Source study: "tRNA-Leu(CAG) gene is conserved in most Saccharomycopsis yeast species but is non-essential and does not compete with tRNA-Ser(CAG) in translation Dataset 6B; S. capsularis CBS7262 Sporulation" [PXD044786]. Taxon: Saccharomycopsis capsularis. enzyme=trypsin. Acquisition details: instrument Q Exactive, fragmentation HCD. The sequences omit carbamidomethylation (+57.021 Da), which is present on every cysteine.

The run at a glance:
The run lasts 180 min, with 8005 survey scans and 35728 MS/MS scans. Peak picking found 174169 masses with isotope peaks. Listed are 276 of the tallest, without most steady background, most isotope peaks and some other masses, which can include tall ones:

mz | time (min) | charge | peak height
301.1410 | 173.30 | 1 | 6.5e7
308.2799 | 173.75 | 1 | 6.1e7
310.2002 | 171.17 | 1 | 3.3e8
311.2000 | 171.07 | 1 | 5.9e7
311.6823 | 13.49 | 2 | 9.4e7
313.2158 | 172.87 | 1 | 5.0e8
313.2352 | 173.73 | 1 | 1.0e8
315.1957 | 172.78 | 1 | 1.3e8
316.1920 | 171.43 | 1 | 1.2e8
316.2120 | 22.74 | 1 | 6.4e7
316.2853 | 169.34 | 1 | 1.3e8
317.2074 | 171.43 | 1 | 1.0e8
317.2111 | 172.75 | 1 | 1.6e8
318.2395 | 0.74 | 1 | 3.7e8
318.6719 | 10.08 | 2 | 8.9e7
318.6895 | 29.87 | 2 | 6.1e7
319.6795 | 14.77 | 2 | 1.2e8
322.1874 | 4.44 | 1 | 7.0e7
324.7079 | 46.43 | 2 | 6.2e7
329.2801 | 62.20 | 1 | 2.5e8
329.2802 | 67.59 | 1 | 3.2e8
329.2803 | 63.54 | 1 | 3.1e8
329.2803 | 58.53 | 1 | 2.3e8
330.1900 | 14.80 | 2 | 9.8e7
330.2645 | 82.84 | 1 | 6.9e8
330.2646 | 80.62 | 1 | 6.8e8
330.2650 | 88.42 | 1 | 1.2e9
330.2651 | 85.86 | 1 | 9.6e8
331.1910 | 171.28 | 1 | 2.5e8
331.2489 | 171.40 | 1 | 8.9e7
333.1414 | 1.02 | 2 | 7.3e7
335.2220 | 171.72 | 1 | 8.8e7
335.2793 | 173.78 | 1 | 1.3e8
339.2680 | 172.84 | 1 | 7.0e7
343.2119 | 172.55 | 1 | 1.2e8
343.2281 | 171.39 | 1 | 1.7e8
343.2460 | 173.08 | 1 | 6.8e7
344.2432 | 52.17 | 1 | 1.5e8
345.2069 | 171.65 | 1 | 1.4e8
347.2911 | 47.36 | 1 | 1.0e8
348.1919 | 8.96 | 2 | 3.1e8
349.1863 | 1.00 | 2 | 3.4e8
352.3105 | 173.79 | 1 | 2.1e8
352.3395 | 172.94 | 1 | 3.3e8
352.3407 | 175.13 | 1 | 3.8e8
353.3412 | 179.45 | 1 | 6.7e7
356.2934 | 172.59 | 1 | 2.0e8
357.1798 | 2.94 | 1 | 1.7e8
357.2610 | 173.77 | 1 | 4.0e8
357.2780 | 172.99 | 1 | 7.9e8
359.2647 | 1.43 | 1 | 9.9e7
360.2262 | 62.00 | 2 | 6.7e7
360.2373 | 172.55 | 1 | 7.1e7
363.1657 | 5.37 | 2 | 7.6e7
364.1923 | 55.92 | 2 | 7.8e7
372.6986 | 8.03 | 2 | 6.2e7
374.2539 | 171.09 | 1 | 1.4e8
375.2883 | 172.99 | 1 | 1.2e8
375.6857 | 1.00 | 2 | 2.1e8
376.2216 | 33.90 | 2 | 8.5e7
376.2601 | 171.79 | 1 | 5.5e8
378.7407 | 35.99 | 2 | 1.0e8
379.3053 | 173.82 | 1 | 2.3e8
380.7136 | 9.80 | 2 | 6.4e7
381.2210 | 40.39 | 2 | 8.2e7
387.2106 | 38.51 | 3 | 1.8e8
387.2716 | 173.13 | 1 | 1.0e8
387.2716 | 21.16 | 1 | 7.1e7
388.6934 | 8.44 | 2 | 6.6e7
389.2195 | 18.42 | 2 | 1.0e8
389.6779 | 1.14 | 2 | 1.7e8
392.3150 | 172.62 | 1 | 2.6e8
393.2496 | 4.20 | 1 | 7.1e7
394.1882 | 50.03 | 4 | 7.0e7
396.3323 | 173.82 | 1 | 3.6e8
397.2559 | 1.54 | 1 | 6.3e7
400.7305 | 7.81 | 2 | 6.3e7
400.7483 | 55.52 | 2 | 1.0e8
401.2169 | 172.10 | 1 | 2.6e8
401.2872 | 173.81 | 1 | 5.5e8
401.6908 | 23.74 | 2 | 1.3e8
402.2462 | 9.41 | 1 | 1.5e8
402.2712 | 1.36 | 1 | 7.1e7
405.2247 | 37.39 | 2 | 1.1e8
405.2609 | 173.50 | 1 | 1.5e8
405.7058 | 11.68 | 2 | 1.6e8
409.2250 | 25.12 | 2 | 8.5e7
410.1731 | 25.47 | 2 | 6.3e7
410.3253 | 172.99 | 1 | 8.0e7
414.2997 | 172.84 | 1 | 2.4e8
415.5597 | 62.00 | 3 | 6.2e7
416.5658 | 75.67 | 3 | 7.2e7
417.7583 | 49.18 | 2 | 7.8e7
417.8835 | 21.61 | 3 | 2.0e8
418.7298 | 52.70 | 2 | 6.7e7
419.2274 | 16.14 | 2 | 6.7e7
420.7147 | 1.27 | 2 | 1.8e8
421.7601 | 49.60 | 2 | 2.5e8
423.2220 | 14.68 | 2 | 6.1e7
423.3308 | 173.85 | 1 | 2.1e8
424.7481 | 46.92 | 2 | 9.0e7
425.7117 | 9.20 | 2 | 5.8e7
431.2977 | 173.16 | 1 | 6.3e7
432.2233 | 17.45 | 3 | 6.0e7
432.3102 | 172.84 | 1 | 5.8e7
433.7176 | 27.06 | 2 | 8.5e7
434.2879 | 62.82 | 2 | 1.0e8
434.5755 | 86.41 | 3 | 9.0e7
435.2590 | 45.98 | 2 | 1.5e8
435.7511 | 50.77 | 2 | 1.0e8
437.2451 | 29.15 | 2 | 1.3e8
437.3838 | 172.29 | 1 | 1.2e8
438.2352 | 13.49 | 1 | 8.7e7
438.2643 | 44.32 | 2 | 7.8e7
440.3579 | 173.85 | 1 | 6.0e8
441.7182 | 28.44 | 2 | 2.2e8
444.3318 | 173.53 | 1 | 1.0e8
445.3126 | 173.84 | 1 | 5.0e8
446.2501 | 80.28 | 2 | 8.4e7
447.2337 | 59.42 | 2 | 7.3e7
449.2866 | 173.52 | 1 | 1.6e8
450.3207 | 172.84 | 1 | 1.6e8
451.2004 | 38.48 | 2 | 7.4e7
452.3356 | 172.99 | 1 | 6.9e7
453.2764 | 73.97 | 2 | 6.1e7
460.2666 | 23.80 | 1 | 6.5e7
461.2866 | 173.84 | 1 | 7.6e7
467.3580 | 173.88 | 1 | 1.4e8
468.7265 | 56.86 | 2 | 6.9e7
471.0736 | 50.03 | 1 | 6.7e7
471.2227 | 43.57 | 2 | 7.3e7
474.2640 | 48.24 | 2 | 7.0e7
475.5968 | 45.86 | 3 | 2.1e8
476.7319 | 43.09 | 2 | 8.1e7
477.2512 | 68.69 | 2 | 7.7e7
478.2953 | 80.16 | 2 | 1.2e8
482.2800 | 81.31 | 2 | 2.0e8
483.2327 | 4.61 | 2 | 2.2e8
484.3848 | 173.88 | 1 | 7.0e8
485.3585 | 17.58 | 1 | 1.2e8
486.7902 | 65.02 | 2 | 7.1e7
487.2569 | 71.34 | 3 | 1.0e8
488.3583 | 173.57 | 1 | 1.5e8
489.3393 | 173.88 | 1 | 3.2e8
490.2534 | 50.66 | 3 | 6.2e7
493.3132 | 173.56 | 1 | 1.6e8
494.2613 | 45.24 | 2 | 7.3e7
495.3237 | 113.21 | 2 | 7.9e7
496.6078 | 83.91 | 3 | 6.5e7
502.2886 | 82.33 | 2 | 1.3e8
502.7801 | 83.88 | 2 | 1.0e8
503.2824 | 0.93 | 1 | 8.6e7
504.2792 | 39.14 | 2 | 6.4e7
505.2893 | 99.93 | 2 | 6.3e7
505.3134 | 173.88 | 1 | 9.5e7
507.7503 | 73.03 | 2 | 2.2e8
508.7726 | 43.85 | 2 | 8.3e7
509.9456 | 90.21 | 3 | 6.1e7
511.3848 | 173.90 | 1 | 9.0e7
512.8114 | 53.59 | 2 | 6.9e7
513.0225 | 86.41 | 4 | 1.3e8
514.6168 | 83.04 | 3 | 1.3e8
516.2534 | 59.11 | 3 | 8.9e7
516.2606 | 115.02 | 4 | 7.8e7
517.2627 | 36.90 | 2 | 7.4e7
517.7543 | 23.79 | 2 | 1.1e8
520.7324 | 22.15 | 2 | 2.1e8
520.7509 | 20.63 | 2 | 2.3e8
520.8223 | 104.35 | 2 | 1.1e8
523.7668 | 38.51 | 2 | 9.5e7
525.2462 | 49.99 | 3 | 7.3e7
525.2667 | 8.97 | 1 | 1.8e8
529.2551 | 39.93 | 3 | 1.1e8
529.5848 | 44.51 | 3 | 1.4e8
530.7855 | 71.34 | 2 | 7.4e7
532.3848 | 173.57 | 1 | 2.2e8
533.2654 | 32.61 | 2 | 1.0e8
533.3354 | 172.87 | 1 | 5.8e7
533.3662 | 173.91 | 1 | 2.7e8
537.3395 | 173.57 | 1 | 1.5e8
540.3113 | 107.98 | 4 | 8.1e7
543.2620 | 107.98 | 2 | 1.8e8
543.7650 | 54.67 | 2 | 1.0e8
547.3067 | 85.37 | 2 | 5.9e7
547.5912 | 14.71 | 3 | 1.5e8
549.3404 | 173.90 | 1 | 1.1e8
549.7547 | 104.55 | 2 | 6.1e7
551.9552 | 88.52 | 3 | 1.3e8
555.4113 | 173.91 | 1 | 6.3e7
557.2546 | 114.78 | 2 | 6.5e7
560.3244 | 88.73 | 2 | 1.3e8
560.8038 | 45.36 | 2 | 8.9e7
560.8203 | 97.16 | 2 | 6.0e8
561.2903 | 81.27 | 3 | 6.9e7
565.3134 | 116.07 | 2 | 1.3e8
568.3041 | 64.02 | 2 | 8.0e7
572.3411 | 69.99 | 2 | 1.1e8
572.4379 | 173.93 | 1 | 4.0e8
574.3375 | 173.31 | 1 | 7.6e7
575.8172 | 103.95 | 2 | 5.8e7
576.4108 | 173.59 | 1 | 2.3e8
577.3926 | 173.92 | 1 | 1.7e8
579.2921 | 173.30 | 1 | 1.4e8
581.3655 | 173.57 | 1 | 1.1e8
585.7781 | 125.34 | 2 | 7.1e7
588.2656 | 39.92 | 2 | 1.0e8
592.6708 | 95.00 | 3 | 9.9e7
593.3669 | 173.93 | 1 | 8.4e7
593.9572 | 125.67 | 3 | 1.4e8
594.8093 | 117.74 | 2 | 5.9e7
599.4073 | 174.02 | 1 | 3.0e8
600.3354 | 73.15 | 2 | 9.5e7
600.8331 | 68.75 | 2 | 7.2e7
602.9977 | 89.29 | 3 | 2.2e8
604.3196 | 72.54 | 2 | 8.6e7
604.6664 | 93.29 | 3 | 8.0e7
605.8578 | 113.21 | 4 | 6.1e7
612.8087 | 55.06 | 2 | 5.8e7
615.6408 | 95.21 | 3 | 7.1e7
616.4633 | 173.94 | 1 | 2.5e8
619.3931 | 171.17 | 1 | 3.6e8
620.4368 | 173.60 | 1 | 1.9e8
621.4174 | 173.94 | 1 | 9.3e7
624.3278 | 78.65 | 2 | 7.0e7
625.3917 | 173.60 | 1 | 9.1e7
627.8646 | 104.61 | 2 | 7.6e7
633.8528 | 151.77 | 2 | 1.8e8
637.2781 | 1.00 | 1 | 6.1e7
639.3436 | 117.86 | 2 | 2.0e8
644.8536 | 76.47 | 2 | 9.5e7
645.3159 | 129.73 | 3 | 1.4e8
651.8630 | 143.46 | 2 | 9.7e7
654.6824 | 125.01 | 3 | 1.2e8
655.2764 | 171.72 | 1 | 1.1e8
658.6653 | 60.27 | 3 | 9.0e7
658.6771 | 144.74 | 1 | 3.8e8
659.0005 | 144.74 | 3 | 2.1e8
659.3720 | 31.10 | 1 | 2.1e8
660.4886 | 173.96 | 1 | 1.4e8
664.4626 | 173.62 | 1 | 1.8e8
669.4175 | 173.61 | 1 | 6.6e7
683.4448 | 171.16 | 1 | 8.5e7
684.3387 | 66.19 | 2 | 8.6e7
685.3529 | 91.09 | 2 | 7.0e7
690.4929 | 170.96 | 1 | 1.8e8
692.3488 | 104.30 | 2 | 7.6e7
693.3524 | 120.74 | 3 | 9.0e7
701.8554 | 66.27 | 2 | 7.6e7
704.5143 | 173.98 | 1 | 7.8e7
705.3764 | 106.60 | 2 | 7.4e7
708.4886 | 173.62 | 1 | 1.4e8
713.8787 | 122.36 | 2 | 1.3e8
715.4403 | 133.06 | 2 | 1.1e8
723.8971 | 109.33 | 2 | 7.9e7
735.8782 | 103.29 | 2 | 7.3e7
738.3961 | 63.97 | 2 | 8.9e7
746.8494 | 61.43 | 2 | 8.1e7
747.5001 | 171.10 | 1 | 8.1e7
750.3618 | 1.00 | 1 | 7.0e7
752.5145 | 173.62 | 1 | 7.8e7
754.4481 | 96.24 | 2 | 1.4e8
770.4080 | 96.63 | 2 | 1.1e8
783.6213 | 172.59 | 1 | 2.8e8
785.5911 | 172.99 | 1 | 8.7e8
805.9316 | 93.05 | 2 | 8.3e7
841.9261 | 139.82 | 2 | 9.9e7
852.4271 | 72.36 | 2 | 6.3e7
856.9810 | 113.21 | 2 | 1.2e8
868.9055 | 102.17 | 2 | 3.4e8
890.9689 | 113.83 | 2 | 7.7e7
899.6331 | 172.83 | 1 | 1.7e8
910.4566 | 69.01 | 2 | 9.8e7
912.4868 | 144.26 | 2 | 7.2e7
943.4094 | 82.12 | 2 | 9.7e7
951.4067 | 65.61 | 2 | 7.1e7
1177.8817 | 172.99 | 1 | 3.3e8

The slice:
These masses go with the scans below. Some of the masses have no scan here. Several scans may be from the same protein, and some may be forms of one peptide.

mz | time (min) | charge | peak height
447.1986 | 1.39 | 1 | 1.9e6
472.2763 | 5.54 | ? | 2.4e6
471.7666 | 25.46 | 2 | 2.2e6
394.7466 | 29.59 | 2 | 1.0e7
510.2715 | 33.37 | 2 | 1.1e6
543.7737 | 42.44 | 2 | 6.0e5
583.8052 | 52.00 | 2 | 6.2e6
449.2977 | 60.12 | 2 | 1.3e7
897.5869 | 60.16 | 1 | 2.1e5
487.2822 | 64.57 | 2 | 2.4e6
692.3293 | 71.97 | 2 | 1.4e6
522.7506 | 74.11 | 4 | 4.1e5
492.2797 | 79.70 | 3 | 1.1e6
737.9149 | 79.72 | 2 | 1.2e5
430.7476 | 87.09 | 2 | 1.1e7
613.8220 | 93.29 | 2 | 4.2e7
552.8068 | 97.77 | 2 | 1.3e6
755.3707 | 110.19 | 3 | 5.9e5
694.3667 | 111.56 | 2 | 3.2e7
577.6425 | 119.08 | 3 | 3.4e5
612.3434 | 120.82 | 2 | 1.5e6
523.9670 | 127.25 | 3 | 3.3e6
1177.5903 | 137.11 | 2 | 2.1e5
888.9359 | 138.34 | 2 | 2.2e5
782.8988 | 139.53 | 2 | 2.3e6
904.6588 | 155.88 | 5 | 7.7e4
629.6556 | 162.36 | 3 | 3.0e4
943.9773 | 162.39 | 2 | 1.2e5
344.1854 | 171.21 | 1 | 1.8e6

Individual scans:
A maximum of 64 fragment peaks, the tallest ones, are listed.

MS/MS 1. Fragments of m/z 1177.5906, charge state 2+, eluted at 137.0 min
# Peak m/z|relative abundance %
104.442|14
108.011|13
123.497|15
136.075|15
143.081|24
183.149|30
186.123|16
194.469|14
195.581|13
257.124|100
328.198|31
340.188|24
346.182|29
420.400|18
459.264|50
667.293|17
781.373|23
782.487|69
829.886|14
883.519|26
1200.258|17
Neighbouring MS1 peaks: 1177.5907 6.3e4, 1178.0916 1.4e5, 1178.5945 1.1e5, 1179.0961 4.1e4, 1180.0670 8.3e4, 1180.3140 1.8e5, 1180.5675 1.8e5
Matches:
  AANVPIEWESCDVTPLLINGR: very likely, 90%
From: Isocitrate dehydrogenase [NAD] subunit 2, mitochondrial (DASC09_009100, A0AAV5QGK1, Saccharomycopsis crataegensis)
Peaks accounted for:
y3 346.182
y4 459.264
y7 782.487
b2 143.081
b3 257.124
int PIE 340.188

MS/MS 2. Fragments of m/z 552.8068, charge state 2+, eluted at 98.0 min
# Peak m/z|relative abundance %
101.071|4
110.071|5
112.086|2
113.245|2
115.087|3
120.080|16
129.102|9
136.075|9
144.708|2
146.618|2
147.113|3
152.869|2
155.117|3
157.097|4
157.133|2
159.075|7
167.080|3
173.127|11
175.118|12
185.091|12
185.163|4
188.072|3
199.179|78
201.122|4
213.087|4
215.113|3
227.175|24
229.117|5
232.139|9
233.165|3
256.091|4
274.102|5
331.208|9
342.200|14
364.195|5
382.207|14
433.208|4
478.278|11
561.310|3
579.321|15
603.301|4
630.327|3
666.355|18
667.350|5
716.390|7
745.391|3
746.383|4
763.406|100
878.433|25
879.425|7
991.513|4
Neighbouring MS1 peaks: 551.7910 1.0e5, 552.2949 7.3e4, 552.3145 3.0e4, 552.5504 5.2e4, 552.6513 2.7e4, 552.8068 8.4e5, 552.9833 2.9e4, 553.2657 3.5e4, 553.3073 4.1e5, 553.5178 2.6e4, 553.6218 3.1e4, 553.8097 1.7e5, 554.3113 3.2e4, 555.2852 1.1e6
Matches:
  LLDPSTFVGR: near certain, 99%
From: Adenylosuccinate lyase (DASC09_011580, A0AAV5QGE6, Saccharomycopsis crataegensis)
Peaks accounted for:
y1 175.118
y2 232.139
y3 331.208
y4 478.278
y5 579.321
y6 666.355
y7 763.406
y7 2+ 382.207
y8 878.433
y9 991.513
b2 227.175
b3 342.200
y2-NH3 215.113
y5-H2O 561.310
y7-H2O 745.391
y7-NH3 746.383
a2 199.179
int VG-CO 129.102
int VG 157.097
int PS-H2O 167.080
int PS 185.091
int LD-CO 201.122
int DP 213.087
int LD 229.117
int PSTF 433.208
R-NH3 immonium 112.086
F immonium 120.080

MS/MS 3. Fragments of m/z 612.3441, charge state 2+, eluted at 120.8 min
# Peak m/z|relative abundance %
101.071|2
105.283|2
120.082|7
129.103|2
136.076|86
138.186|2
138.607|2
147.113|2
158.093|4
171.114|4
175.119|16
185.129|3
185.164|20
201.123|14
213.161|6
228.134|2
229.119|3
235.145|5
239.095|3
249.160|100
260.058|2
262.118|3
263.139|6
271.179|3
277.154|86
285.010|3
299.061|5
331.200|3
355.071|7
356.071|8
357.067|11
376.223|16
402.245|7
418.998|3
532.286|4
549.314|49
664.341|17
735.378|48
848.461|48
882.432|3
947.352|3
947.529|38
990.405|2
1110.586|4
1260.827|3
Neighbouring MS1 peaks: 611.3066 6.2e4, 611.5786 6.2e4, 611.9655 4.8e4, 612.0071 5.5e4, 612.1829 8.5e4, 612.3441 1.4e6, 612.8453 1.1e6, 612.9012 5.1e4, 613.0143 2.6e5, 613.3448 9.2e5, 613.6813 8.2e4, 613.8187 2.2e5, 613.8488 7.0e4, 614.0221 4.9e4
Matches: not identified

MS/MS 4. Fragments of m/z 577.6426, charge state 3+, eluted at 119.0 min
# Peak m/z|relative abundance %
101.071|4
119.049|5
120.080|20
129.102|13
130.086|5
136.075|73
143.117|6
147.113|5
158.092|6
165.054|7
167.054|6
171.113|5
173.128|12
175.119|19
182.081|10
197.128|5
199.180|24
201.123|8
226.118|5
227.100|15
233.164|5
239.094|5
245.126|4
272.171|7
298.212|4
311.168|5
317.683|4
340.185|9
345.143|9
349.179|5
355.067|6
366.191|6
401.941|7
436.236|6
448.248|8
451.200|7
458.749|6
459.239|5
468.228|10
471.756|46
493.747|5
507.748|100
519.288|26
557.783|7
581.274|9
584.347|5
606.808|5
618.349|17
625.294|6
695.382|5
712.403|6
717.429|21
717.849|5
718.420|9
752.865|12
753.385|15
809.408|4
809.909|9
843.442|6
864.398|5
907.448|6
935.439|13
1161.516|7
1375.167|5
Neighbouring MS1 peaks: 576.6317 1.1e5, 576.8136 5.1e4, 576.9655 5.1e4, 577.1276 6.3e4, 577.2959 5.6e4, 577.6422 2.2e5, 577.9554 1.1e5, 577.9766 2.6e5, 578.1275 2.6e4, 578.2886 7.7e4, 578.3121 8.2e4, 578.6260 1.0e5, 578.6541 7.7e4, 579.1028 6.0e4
Matches:
  IIAAIPNPADVVAVSSR, carrying a calcium ion in place of two protons (+37.947 Da) at an undetermined site: very likely, 90%
From: Small ribosomal subunit protein uS2 (RPS0, A0AAV5QVG1, Saccharomycopsis crataegensis)
Peaks accounted for:
y1 175.119
y3 349.179
y4 448.248
y5 519.288
y6 618.349
y7 717.429
y12 2+ 625.294
y15 2+ 752.865
y16 2+ 809.408
b3 298.212
y1-NH3 158.092
y2-NH3 245.126
a2 199.180

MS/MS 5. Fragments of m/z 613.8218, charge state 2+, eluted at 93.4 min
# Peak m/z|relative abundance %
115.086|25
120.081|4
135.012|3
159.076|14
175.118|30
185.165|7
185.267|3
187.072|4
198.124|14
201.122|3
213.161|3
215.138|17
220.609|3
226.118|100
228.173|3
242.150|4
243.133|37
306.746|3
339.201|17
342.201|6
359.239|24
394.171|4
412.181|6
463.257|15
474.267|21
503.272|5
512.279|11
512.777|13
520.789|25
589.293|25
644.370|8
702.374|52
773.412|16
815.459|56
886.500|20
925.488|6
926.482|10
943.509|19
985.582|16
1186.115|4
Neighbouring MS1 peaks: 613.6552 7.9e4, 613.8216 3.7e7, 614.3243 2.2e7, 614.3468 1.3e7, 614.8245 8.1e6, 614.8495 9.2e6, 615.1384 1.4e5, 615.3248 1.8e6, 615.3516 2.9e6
Matches: unknown

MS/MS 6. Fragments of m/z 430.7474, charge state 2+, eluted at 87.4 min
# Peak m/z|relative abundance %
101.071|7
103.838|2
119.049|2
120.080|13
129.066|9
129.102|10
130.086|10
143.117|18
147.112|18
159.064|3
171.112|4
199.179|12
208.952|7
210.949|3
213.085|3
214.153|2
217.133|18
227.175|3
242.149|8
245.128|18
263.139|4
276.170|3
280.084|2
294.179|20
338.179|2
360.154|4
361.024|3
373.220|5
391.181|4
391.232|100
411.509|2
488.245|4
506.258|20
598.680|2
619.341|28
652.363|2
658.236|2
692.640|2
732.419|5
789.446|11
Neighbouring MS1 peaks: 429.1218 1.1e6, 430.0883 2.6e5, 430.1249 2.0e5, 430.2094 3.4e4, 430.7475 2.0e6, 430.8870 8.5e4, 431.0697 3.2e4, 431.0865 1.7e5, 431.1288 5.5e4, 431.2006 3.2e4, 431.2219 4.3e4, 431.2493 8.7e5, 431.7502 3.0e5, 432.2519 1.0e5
Matches:
  AGIIDPFK: near certain, 99%
From: Chaperone ATPase (DASC09_038760, A0AAV5QPB2, Saccharomycopsis crataegensis)
Peaks accounted for:
y1 147.112
y2 294.179
y3 391.232
y4 506.258
y5 619.341
y6 732.419
y7 789.446
b2 129.066
b3 242.149
y1-H2O 129.102
y1-NH3 130.086
y2-H2O 276.170
y3-H2O 373.220
y4-H2O 488.245
a2 101.071
a3 214.153
int GI-CO 143.117
int GI 171.112
int II-CO 199.179
int DP 213.085
int PF-CO 217.133
int II 227.175
int PF 245.128
int DPF 360.154
F immonium 120.080

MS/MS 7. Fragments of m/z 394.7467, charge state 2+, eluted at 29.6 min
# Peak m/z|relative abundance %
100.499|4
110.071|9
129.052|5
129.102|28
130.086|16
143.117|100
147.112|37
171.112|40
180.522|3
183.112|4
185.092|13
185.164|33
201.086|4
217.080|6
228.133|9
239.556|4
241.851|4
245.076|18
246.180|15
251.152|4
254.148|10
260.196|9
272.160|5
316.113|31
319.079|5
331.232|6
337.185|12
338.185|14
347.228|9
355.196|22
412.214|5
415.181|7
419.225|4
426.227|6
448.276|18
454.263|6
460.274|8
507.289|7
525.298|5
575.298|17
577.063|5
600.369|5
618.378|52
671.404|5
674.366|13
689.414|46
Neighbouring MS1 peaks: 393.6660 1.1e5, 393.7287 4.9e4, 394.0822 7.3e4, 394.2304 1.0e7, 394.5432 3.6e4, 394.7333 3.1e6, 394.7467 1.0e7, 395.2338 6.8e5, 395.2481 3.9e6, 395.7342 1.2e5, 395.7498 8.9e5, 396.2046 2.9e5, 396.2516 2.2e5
Matches: unknown

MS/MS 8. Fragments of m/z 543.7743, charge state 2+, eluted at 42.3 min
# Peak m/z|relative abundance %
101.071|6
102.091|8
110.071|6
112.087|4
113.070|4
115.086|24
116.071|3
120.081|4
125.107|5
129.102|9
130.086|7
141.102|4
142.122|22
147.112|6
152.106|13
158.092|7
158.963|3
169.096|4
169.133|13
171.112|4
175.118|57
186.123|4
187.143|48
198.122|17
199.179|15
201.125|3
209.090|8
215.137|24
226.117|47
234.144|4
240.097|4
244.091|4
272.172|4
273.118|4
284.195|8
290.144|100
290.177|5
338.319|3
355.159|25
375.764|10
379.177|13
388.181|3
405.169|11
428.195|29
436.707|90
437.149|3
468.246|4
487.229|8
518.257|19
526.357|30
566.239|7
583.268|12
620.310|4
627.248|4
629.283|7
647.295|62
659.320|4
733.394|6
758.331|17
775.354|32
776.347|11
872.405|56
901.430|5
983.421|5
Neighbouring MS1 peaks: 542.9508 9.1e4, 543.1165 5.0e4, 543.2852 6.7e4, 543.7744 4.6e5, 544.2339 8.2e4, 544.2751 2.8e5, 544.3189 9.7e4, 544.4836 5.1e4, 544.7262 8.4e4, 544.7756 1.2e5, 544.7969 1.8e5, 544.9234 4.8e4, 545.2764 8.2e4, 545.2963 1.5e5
Matches:
  LTPQEIDDR: near certain, 99%
From: Proteasome core particle subunit alpha 2 (DASC09_019060, A0AAV5QIS3, Saccharomycopsis crataegensis)
Peaks accounted for:
y1 175.118
y2 290.144
y3 405.169
y4 518.257
y5 647.295
y6 775.354
y6 2+ 388.181
y7 872.405
y7 2+ 436.707
y8 2+ 487.229
b2 215.137
y1-NH3 158.092
y2-NH3 273.118
y5-H2O 629.283
y6-NH3 758.331
y6-H2O 2+ 379.177
y7-NH3 2+ 428.195
a2 187.143
a3 284.195
int PQ-CO 198.122
int PQ 226.117
int PQE 355.159
int PQEI 468.246
int PQEID 583.268
Q immonium 101.071
R-NH3 immonium 112.087

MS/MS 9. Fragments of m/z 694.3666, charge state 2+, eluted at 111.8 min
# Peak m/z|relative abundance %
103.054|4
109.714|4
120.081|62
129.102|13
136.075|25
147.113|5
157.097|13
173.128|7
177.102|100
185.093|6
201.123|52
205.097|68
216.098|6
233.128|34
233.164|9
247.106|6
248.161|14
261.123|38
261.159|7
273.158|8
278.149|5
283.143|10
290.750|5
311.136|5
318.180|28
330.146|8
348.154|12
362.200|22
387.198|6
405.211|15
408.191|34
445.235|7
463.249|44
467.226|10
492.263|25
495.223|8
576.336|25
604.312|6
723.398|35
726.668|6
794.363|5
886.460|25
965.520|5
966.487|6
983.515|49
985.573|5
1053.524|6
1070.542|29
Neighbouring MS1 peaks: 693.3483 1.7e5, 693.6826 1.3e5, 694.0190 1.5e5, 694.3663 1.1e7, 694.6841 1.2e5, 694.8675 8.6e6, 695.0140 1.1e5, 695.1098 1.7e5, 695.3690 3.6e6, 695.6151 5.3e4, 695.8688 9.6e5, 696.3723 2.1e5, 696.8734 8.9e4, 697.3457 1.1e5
Matches:
  GFISPYFITNTK: near certain, 99%
From: Chaperone ATPase (DASC09_038760, A0AAV5QPB2, Saccharomycopsis crataegensis)
Peaks accounted for:
y1 147.113
y2 248.161
y3 362.200
y4 463.249
y5 576.336
y6 723.398
y7 886.460
y8 983.515
y8 2+ 492.263
y9 1070.542
b2 205.097
b3 318.180
b4 405.211
y1-H2O 129.102
y4-H2O 445.235
y8-H2O 965.520
y8-NH3 966.487
y9-NH3 1053.524
b4-H2O 387.198
a2 177.102
int SP-CO 157.097
int IS-CO 173.128
int SP 185.093
int IS 201.123
int TN 216.098
int PY-CO 233.128
int FI-CO 233.164
int PY 261.123
int FI 261.159
int YF-CO 283.143
int YF 311.136
int SPY-H2O 330.146
int SPY 348.154
int PYF 408.191
int SPYF 495.223
F immonium 120.081
Y immonium 136.075

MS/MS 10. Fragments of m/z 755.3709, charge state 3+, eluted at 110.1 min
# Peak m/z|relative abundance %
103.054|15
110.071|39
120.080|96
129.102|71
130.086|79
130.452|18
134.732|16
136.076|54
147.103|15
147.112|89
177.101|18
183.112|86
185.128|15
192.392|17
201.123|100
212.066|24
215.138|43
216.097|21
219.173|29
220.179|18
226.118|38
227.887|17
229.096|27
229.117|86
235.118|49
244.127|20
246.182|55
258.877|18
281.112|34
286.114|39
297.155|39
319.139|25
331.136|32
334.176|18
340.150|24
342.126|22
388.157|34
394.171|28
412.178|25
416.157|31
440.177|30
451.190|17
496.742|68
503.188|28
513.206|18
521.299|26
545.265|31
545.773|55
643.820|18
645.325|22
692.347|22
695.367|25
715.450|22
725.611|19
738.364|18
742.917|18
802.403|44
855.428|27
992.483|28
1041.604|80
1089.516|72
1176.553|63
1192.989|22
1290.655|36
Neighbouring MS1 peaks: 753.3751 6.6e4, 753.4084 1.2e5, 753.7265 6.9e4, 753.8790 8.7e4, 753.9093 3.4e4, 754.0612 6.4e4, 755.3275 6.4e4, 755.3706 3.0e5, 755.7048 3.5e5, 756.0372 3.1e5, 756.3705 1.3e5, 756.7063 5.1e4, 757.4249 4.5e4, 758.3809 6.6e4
Matches:
  LDGGNGFAGSVISPHYDSMLVK: very likely, 90%
From: Pyruvate carboxylase (DASC09_051060, A0AAV5QSU1, Saccharomycopsis crataegensis)
Peaks accounted for:
y1 147.112
y2 246.182
y6 692.347
y7 855.428
y8 992.483
y8 2+ 496.742
y9 1089.516
y9 2+ 545.265
y10 1176.553
y11 2+ 645.325
y13 2+ 738.364
y15 2+ 802.403
b2 229.117
y1-H2O 129.102
y1-NH3 130.086
b5-NH3 440.177
a2 201.123
int AGS 216.097
int GSV-H2O 226.118
int GSV 244.127
int GGNG 286.114
int NGF 319.139
int HYDS 503.188
int PHYD 513.206
H immonium 110.071
F immonium 120.080
Y immonium 136.076

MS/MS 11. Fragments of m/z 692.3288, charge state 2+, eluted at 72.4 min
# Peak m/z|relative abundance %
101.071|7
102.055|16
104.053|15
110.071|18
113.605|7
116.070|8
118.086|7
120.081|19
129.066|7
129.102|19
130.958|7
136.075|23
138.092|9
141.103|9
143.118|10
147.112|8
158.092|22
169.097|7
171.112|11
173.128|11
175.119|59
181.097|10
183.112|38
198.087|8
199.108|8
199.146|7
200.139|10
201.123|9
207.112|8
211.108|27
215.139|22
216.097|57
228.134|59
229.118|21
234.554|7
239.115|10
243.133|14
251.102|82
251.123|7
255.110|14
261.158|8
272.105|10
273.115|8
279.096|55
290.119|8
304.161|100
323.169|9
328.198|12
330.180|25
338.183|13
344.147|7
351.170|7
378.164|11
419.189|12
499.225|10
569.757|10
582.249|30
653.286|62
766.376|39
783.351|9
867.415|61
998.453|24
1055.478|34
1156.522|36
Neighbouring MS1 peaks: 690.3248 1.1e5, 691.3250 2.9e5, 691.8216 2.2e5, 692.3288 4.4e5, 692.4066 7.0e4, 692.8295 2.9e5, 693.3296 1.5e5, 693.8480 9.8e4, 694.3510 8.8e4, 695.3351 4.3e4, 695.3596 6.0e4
Matches:
  LNTGM(+15.99)TIAFDER: likely, 75%
  anything else: long shot, 25%
From: Metalloaminopeptidase (DASC09_004110, A0AAV5QEL0, Saccharomycopsis crataegensis), if the peptide is right
Peaks accounted for:
y1 175.119
y2 304.161
y3 419.189
y8 998.453
y9 1055.478
y10 1156.522
b2 228.134
y1-NH3 158.092
y10-H2O 2+ 569.757
b2-NH3 211.108
a2 200.139
E immonium 102.055
M immonium 104.053
F immonium 120.081

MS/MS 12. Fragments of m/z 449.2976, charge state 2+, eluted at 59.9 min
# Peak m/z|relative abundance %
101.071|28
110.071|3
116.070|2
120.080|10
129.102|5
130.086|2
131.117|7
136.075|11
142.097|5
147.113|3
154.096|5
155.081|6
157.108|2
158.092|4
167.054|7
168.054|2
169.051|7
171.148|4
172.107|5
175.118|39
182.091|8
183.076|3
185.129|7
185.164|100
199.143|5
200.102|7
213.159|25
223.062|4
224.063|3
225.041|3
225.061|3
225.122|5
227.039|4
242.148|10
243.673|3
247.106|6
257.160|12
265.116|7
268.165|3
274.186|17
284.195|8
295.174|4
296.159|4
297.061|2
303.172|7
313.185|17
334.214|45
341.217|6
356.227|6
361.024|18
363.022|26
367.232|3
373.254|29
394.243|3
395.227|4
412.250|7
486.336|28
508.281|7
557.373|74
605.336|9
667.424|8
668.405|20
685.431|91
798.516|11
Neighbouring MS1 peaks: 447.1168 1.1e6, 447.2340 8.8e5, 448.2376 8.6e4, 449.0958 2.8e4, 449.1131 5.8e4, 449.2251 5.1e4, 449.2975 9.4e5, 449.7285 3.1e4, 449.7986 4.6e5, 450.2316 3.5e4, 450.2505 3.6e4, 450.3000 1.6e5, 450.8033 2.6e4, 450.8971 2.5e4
Matches:
  VLQAIVVR: near certain, 99%
From: L17A (DASC09_032200, A0AAV5QMY5, Saccharomycopsis crataegensis)
Peaks accounted for:
y1 175.118
y2 274.186
y3 373.254
y4 486.336
y4 2+ 243.673
y5 557.373
y6 685.431
y7 798.516
b2 213.159
b3 341.217
b4 412.250
y1-H2O 157.108
y1-NH3 158.092
y2-NH3 257.160
y3-NH3 356.227
y6-NH3 668.405
b4-H2O 394.243
b4-NH3 395.227
a2 185.164
int VV-CO 171.148
int QA-CO 172.107
int AI 185.129
int VV 199.143
int QA 200.102
int LQ 242.148
int AIV 284.195
int LQA 313.185
Q immonium 101.071

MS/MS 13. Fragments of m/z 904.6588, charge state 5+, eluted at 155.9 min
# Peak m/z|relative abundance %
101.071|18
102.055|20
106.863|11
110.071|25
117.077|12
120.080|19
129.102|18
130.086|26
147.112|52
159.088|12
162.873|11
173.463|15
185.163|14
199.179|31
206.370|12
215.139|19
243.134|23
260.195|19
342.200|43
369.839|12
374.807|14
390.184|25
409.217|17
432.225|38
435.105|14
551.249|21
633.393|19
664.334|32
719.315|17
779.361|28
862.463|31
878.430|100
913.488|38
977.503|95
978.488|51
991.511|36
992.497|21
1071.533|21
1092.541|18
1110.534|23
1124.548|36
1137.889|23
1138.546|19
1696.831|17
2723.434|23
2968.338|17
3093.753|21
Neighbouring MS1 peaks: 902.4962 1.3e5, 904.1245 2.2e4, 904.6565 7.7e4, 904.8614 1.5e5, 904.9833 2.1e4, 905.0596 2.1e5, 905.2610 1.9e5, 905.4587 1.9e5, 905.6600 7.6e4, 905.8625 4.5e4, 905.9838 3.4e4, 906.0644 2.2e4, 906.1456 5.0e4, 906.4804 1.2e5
Matches:
  LGEHNIDVLE(+14.02)GNE(+14.02)QFINAAKIITHPNFNGNTLDNDIM(+15.99)LIK: long shot, 20%
  LGEHNIDVLE(+14.02)GNEQFINAAK(+14.02)IITHPNFNGNTLDNDIM(+15.99)LIK: long shot, 5%
  LGEHNIDVLEGNE(+14.02)QFINAAK(+14.02)IITHPNFNGNTLDNDIM(+15.99)LIK: long shot, 5%
  anything else: likely, 70%
From: Trypsin (P00761, Sus scrofa), a common contaminant, if the peptide is right
Fragments explained for the leading candidate:
y1 147.112
y2 260.195
y5 633.393
y7 862.463
b5 551.249
b6 664.334
b7 779.361
b7 2+ 390.184
b8 878.430
b9 991.511
y1-H2O 129.102
y1-NH3 130.086
y8-CH4SO 913.488
int IT 215.139
Q immonium 101.071
E immonium 102.055
H immonium 110.071
F immonium 120.080

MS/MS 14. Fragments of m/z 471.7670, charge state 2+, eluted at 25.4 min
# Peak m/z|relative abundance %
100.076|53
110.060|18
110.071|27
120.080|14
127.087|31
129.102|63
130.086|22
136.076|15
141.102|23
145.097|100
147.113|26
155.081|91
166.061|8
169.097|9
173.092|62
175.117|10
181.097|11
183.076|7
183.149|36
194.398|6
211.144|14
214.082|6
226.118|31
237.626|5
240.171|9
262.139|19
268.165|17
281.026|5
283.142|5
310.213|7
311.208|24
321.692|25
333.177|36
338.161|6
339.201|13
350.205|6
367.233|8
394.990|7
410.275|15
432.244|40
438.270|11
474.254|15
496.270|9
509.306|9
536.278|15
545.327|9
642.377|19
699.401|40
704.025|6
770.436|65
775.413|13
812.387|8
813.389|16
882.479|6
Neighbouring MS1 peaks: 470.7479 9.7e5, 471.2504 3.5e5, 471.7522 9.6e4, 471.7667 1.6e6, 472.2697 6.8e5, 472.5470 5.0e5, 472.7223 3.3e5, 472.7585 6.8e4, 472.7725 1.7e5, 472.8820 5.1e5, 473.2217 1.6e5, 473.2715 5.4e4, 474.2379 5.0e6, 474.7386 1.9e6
Matches:
  ATAGPIVADK: near certain, 99%
From: proteasome endopeptidase complex (DASC09_032390, A0AAV5QMP8, Saccharomycopsis crataegensis)
Peaks accounted for:
y1 147.113
y2 262.139
y3 333.177
y4 432.244
y5 545.327
y6 642.377
y6 2+ 321.692
y7 699.401
y7 2+ 350.205
y8 770.436
b2 173.092
y1-H2O 129.102
y1-NH3 130.086
b2-H2O 155.081
b3-H2O 226.118
b4-H2O 283.142
a2 145.097
int PI-CO 183.149
int PI 211.144
int GPI 268.165
int PIV 310.213
int AGPI 339.201
int GPIV 367.233

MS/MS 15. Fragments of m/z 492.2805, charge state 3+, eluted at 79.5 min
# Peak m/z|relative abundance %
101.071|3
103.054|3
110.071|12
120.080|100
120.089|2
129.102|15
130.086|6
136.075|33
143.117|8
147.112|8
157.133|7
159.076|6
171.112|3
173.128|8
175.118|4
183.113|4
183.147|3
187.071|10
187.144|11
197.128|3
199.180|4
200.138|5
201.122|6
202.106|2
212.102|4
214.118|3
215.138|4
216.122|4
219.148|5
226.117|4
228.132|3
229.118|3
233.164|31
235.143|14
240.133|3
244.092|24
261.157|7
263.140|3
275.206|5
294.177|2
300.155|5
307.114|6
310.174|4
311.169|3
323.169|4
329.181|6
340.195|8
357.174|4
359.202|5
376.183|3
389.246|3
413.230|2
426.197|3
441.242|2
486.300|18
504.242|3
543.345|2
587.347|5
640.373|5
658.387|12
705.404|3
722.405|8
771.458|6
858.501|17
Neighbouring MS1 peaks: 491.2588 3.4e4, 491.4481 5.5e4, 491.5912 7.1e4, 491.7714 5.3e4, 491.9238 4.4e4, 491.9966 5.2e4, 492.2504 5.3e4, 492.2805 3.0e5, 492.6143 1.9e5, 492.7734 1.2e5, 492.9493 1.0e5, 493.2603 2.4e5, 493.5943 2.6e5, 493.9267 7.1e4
Matches:
  TISVKELSLQDNK: very likely, 90%
From: HECT-type E3 ubiquitin transferase (DASC09_020090, A0AAV5QJ87, Saccharomycopsis crataegensis)
Peaks accounted for:
y1 147.112
y2 261.157
y3 376.183
y4 504.242
b2 215.138
b6 658.387
b7 771.458
b8 858.501
b9 2+ 486.300
y1-H2O 129.102
y1-NH3 130.086
b2-H2O 197.128
b6-H2O 640.373
a2 187.144
Q immonium 101.071

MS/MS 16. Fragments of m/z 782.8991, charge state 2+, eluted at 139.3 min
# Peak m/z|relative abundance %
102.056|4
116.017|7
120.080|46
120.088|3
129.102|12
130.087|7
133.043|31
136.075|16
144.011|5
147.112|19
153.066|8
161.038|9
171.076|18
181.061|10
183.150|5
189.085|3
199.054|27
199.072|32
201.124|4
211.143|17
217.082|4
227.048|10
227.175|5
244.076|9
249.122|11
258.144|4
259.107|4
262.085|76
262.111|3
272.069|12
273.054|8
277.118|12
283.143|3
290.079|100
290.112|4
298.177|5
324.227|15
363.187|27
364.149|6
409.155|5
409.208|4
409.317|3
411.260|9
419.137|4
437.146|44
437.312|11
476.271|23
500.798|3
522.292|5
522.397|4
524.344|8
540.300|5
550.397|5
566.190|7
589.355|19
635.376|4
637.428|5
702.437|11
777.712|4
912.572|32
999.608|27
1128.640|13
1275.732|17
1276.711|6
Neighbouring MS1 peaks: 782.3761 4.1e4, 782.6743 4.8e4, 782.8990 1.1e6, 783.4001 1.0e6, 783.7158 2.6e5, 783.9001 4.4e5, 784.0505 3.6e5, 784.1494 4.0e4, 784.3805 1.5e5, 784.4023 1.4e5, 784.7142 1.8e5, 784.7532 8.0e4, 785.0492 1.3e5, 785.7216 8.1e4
Matches:
  CEFESPLLLLSEK: near certain, 99%
From: Chaperone ATPase (DASC09_038760, A0AAV5QPB2, Saccharomycopsis crataegensis)
Peaks accounted for:
y1 147.112
y3 363.187
y4 476.271
y5 589.355
y6 702.437
y8 912.572
y9 999.608
y10 1128.640
b2 290.079
b3 437.146
b4 566.190
y1-H2O 129.102
y1-NH3 130.087
y2-H2O 258.144
b2-H2O 272.069
b3-H2O 419.137
a1 133.043
a2 262.085
a3 409.155
int PL-CO 183.150
int ES-CO 189.085
int ES-H2O 199.072
int LS 201.124
int PL 211.143
int ES 217.082
int LL 227.175
int EF-CO 249.122
int EF-H2O 259.107
int EF 277.118
int SPL 298.177
int PLL 324.227
int FES 364.149
int SPLL 411.260
int PLLL 437.312
int PLLLL 550.397
int PLLLLS 637.428
E immonium 102.056
F immonium 120.080

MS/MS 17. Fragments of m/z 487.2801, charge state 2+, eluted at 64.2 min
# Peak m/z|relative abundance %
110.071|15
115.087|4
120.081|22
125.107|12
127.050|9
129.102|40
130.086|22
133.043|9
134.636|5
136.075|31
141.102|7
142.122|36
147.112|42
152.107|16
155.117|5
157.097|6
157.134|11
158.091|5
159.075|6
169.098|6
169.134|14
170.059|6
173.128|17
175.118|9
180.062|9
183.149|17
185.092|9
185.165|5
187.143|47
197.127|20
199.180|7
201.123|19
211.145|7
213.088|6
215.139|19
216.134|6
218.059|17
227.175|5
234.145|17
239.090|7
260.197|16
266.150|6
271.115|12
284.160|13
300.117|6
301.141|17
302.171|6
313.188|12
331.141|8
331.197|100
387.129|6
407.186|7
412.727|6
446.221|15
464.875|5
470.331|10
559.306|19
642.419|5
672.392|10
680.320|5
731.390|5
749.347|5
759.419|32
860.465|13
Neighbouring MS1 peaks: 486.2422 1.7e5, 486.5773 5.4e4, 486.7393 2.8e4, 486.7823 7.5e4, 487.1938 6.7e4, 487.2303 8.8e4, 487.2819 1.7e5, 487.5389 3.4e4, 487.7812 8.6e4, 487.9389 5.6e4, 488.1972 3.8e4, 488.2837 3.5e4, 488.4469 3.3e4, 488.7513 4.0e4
Matches:
  LSTLLDPSK: near certain, 99%
From: NAD-specific glutamate dehydrogenase (DASC09_004470, A0AAV5QET8, Saccharomycopsis crataegensis)
Peaks accounted for:
y1 147.112
y2 234.145
y3 331.197
y4 446.221
y5 559.306
y6 672.392
y8 860.465
b2 201.123
b3 302.171
y1-H2O 129.102
y1-NH3 130.086
y2-H2O 216.134
y3-H2O 313.188
b3-H2O 284.160
a2 173.128
int DPS 300.117

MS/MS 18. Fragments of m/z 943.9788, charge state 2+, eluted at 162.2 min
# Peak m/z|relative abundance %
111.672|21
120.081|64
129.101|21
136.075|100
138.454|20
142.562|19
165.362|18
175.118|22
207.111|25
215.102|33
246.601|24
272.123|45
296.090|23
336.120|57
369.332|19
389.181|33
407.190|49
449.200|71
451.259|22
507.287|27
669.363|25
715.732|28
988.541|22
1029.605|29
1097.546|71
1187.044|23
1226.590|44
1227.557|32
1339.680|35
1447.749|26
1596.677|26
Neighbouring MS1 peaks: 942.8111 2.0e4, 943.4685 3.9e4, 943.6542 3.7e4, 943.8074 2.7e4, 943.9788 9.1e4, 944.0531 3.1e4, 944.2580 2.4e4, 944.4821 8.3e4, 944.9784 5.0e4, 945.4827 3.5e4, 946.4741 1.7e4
Matches:
  VDGYILEGEELAFYLR: near certain, 99%
From: 40S ribosomal protein S8 (DASC09_035480, A0AAV5QPY6, Saccharomycopsis crataegensis)
Peaks accounted for:
y1 175.118
y3 451.259
y5 669.363
y9 1097.546
y10 1226.590
y11 1339.680
b2 215.102
b3 272.123
int DGYI 449.200
F immonium 120.081
Y immonium 136.075

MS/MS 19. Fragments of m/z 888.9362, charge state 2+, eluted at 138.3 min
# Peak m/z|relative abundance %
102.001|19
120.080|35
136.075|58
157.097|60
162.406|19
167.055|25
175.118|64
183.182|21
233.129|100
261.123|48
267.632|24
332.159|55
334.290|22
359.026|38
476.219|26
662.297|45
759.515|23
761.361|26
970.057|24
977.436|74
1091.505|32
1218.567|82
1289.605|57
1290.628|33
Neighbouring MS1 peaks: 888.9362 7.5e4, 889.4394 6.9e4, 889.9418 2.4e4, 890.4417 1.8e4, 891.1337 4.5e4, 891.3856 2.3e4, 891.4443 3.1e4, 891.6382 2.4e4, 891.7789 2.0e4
Matches:
  GVAPYAGAISEVWWDR: near certain, 99%
From: Metalloaminopeptidase (DASC09_004110, A0AAV5QEL0, Saccharomycopsis crataegensis)
Peaks accounted for:
y1 175.118
y3 476.219
y4 662.297
y5 761.361
y7 977.436
y10 1218.567
y11 1289.605
b2 157.097
int APY 332.159
Y immonium 136.075

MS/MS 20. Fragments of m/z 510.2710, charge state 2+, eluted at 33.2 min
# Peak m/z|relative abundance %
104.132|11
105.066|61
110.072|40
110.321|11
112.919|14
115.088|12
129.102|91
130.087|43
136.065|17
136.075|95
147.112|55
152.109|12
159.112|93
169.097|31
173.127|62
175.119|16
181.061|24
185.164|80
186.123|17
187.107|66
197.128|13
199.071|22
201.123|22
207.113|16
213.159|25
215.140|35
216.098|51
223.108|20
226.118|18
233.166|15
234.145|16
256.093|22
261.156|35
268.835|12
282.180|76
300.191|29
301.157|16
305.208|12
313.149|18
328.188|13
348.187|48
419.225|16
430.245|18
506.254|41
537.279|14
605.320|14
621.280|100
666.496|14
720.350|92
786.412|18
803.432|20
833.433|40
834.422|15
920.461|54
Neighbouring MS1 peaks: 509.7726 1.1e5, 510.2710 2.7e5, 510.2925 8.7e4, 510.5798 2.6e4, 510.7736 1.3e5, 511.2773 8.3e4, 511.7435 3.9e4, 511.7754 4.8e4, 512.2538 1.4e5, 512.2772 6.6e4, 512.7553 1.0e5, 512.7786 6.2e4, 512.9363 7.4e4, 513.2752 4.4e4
Matches: unknown

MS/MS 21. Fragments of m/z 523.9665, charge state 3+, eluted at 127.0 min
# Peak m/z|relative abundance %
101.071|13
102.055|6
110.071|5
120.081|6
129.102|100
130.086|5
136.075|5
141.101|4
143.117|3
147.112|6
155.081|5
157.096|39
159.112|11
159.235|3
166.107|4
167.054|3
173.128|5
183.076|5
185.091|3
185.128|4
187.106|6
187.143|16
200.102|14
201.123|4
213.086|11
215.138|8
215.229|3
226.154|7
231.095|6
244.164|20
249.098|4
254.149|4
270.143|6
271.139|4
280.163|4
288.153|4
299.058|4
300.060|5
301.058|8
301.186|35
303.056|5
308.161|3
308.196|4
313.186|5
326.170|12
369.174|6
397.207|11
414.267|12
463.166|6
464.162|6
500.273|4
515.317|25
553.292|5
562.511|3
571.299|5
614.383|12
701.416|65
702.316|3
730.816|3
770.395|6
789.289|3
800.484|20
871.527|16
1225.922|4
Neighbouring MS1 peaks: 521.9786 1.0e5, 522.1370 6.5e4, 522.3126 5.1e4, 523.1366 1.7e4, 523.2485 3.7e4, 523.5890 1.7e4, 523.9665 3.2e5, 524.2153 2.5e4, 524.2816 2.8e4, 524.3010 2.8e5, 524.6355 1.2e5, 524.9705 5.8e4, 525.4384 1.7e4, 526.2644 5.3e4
Matches: unassigned

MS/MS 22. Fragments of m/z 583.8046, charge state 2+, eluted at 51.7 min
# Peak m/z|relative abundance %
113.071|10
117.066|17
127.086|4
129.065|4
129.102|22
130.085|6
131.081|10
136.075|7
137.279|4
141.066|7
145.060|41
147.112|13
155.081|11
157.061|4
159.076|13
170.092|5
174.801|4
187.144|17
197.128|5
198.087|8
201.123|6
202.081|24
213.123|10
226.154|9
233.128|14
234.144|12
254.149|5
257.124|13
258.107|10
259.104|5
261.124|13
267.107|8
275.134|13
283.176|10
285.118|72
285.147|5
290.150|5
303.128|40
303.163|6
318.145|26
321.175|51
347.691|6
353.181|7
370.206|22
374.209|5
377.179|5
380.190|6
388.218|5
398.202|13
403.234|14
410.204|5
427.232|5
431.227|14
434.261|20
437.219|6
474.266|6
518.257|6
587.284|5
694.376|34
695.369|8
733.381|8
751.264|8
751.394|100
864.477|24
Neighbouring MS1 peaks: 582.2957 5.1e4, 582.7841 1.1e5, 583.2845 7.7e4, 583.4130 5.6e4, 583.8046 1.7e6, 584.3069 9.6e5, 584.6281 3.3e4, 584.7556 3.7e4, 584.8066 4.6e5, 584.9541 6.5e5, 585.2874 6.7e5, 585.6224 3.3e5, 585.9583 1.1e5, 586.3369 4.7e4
Matches:
  SGGTIGPYISSK: near certain, 99%
From: Metalloaminopeptidase (DASC09_004110, A0AAV5QEL0, Saccharomycopsis crataegensis)
Peaks accounted for:
y1 147.112
y2 234.144
y3 321.175
y4 434.261
y6 694.376
y6 2+ 347.691
y7 751.394
y8 864.477
b2 145.060
b3 202.081
b4 303.128
y1-H2O 129.102
y1-NH3 130.085
y3-H2O 303.163
y7-H2O 733.381
y9-H2O 2+ 474.266
b4-H2O 285.118
b5-H2O 398.202
a2 117.066
a4 275.134
int GP-CO 127.086
int GT-CO 131.081
int GT-H2O 141.066
int GP 155.081
int GT 159.076
int IS 201.123
int PY-CO 233.128
int PY 261.124
int GPY 318.145
int PYI 374.209
int IGPY 431.227
Y immonium 136.075

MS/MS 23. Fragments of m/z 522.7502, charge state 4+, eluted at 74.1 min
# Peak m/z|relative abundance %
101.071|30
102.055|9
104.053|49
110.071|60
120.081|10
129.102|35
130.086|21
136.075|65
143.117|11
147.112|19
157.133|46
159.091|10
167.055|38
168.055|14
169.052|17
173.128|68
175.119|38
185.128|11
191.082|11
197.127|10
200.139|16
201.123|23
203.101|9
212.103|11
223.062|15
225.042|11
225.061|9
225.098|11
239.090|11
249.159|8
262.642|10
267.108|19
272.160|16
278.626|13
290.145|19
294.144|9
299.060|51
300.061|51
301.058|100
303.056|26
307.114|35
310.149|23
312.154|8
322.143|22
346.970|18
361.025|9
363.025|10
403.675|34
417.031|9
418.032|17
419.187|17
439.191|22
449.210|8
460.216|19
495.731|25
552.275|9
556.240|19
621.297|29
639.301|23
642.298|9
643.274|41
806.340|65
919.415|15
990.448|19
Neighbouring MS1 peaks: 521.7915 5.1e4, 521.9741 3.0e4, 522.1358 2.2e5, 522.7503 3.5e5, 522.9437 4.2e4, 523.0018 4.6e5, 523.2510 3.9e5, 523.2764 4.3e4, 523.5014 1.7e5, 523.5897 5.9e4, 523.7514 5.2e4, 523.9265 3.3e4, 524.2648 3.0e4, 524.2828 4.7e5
Matches:
  TAHELSMQTVAIYSHEDR: near certain, 99%
From: Pyruvate carboxylase (DASC09_051060, A0AAV5QSU1, Saccharomycopsis crataegensis)
Peaks accounted for:
y1 175.119
y2 290.145
y3 419.187
y4 556.240
y4 2+ 278.626
y5 643.274
y5 2+ 322.143
y6 806.340
y6 2+ 403.675
y7 919.415
y7 2+ 460.216
y8 990.448
y8 2+ 495.731
b3 310.149
b4 439.191
b5 552.275
b6 639.301
b6-H2O 621.297
int AI-CO 157.133
int LS-CO 173.128
int AI 185.128
int LS 201.123
int SH 225.098
int HE 267.108
int TVA 272.160
Q immonium 101.071
E immonium 102.055
M immonium 104.053
H immonium 110.071
Y immonium 136.075

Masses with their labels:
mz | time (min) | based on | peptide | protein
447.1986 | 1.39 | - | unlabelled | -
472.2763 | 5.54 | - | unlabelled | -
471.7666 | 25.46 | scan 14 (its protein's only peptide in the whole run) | ATAGPIVADK | proteasome endopeptidase complex (A0AAV5QMP8) (rests on one peptide)
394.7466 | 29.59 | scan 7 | unlabelled | -
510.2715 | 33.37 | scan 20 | unlabelled | -
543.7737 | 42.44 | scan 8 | LTPQEIDDR | Proteasome core particle subunit alpha 2 (A0AAV5QIS3)
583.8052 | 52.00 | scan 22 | SGGTIGPYISSK | Metalloaminopeptidase (A0AAV5QEL0)
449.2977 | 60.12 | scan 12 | VLQAIVVR | L17A (A0AAV5QMY5)
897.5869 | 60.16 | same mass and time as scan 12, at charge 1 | VLQAIVVR | L17A (A0AAV5QMY5)
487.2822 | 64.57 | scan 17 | LSTLLDPSK | NAD-specific glutamate dehydrogenase (A0AAV5QET8)
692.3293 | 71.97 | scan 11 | LNTGM(+15.99)TIAFDER (uncertain) | Metalloaminopeptidase (A0AAV5QEL0), if the peptide is right
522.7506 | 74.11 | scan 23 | TAHELSMQTVAIYSHEDR | Pyruvate carboxylase (A0AAV5QSU1)
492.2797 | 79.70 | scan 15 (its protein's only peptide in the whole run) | TISVKELSLQDNK | HECT-type E3 ubiquitin transferase (A0AAV5QJ87) (rests on one peptide)
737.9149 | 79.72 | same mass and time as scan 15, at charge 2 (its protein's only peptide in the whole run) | TISVKELSLQDNK | HECT-type E3 ubiquitin transferase (A0AAV5QJ87) (rests on one peptide)
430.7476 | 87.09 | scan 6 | AGIIDPFK | Chaperone ATPase (A0AAV5QPB2)
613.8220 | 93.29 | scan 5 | unlabelled | -
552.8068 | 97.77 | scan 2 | LLDPSTFVGR | Adenylosuccinate lyase (A0AAV5QGE6)
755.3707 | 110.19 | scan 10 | LDGGNGFAGSVISPHYDSMLVK | Pyruvate carboxylase (A0AAV5QSU1)
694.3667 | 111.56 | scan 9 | GFISPYFITNTK | Chaperone ATPase (A0AAV5QPB2)
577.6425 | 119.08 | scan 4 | IIAAIPNPADVVAVSSR and a calcium ion in place of two protons (+37.947 Da), position not fixed by the fragments | RPS0
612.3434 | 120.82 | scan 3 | unlabelled | -
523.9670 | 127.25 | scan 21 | unlabelled | -
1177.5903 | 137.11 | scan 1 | AANVPIEWESCDVTPLLINGR | Isocitrate dehydrogenase [NAD] subunit 2, mitochondrial (A0AAV5QGK1)
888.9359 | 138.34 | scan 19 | GVAPYAGAISEVWWDR | Metalloaminopeptidase (A0AAV5QEL0)
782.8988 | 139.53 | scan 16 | CEFESPLLLLSEK | Chaperone ATPase (A0AAV5QPB2)
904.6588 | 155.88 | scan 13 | LGEHNIDVLE(+14.02)GNE(+14.02)QFINAAKIITHPNFNGNTLDNDIM(+15.99)LIK (only a guess) | Trypsin (P00761) of Sus scrofa, a contaminant, if the peptide is right
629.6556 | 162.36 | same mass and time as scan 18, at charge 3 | VDGYILEGEELAFYLR | 40S ribosomal protein S8 (A0AAV5QPY6)
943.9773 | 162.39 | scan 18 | VDGYILEGEELAFYLR | 40S ribosomal protein S8 (A0AAV5QPY6)
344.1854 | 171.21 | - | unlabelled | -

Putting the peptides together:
- Scans 6, 9 and 16: 3 peptides of Chaperone ATPase (DASC09_038760, A0AAV5QPB2, Saccharomycopsis crataegensis). These scans cover residues 219-230, 234-246 and 516-523 of its 571 residues.
- Scans 10 and 23: 2 peptides of Pyruvate carboxylase (DASC09_051060, A0AAV5QSU1, Saccharomycopsis crataegensis). These scans cover residues 39-56 and 393-414 of its 1177 residues.
- Scans 19 and 22: 2 peptides of Metalloaminopeptidase (DASC09_004110, A0AAV5QEL0, Saccharomycopsis crataegensis). These scans cover residues 195-210 and 496-507 of its 558 residues. Scan 11 may belong here too.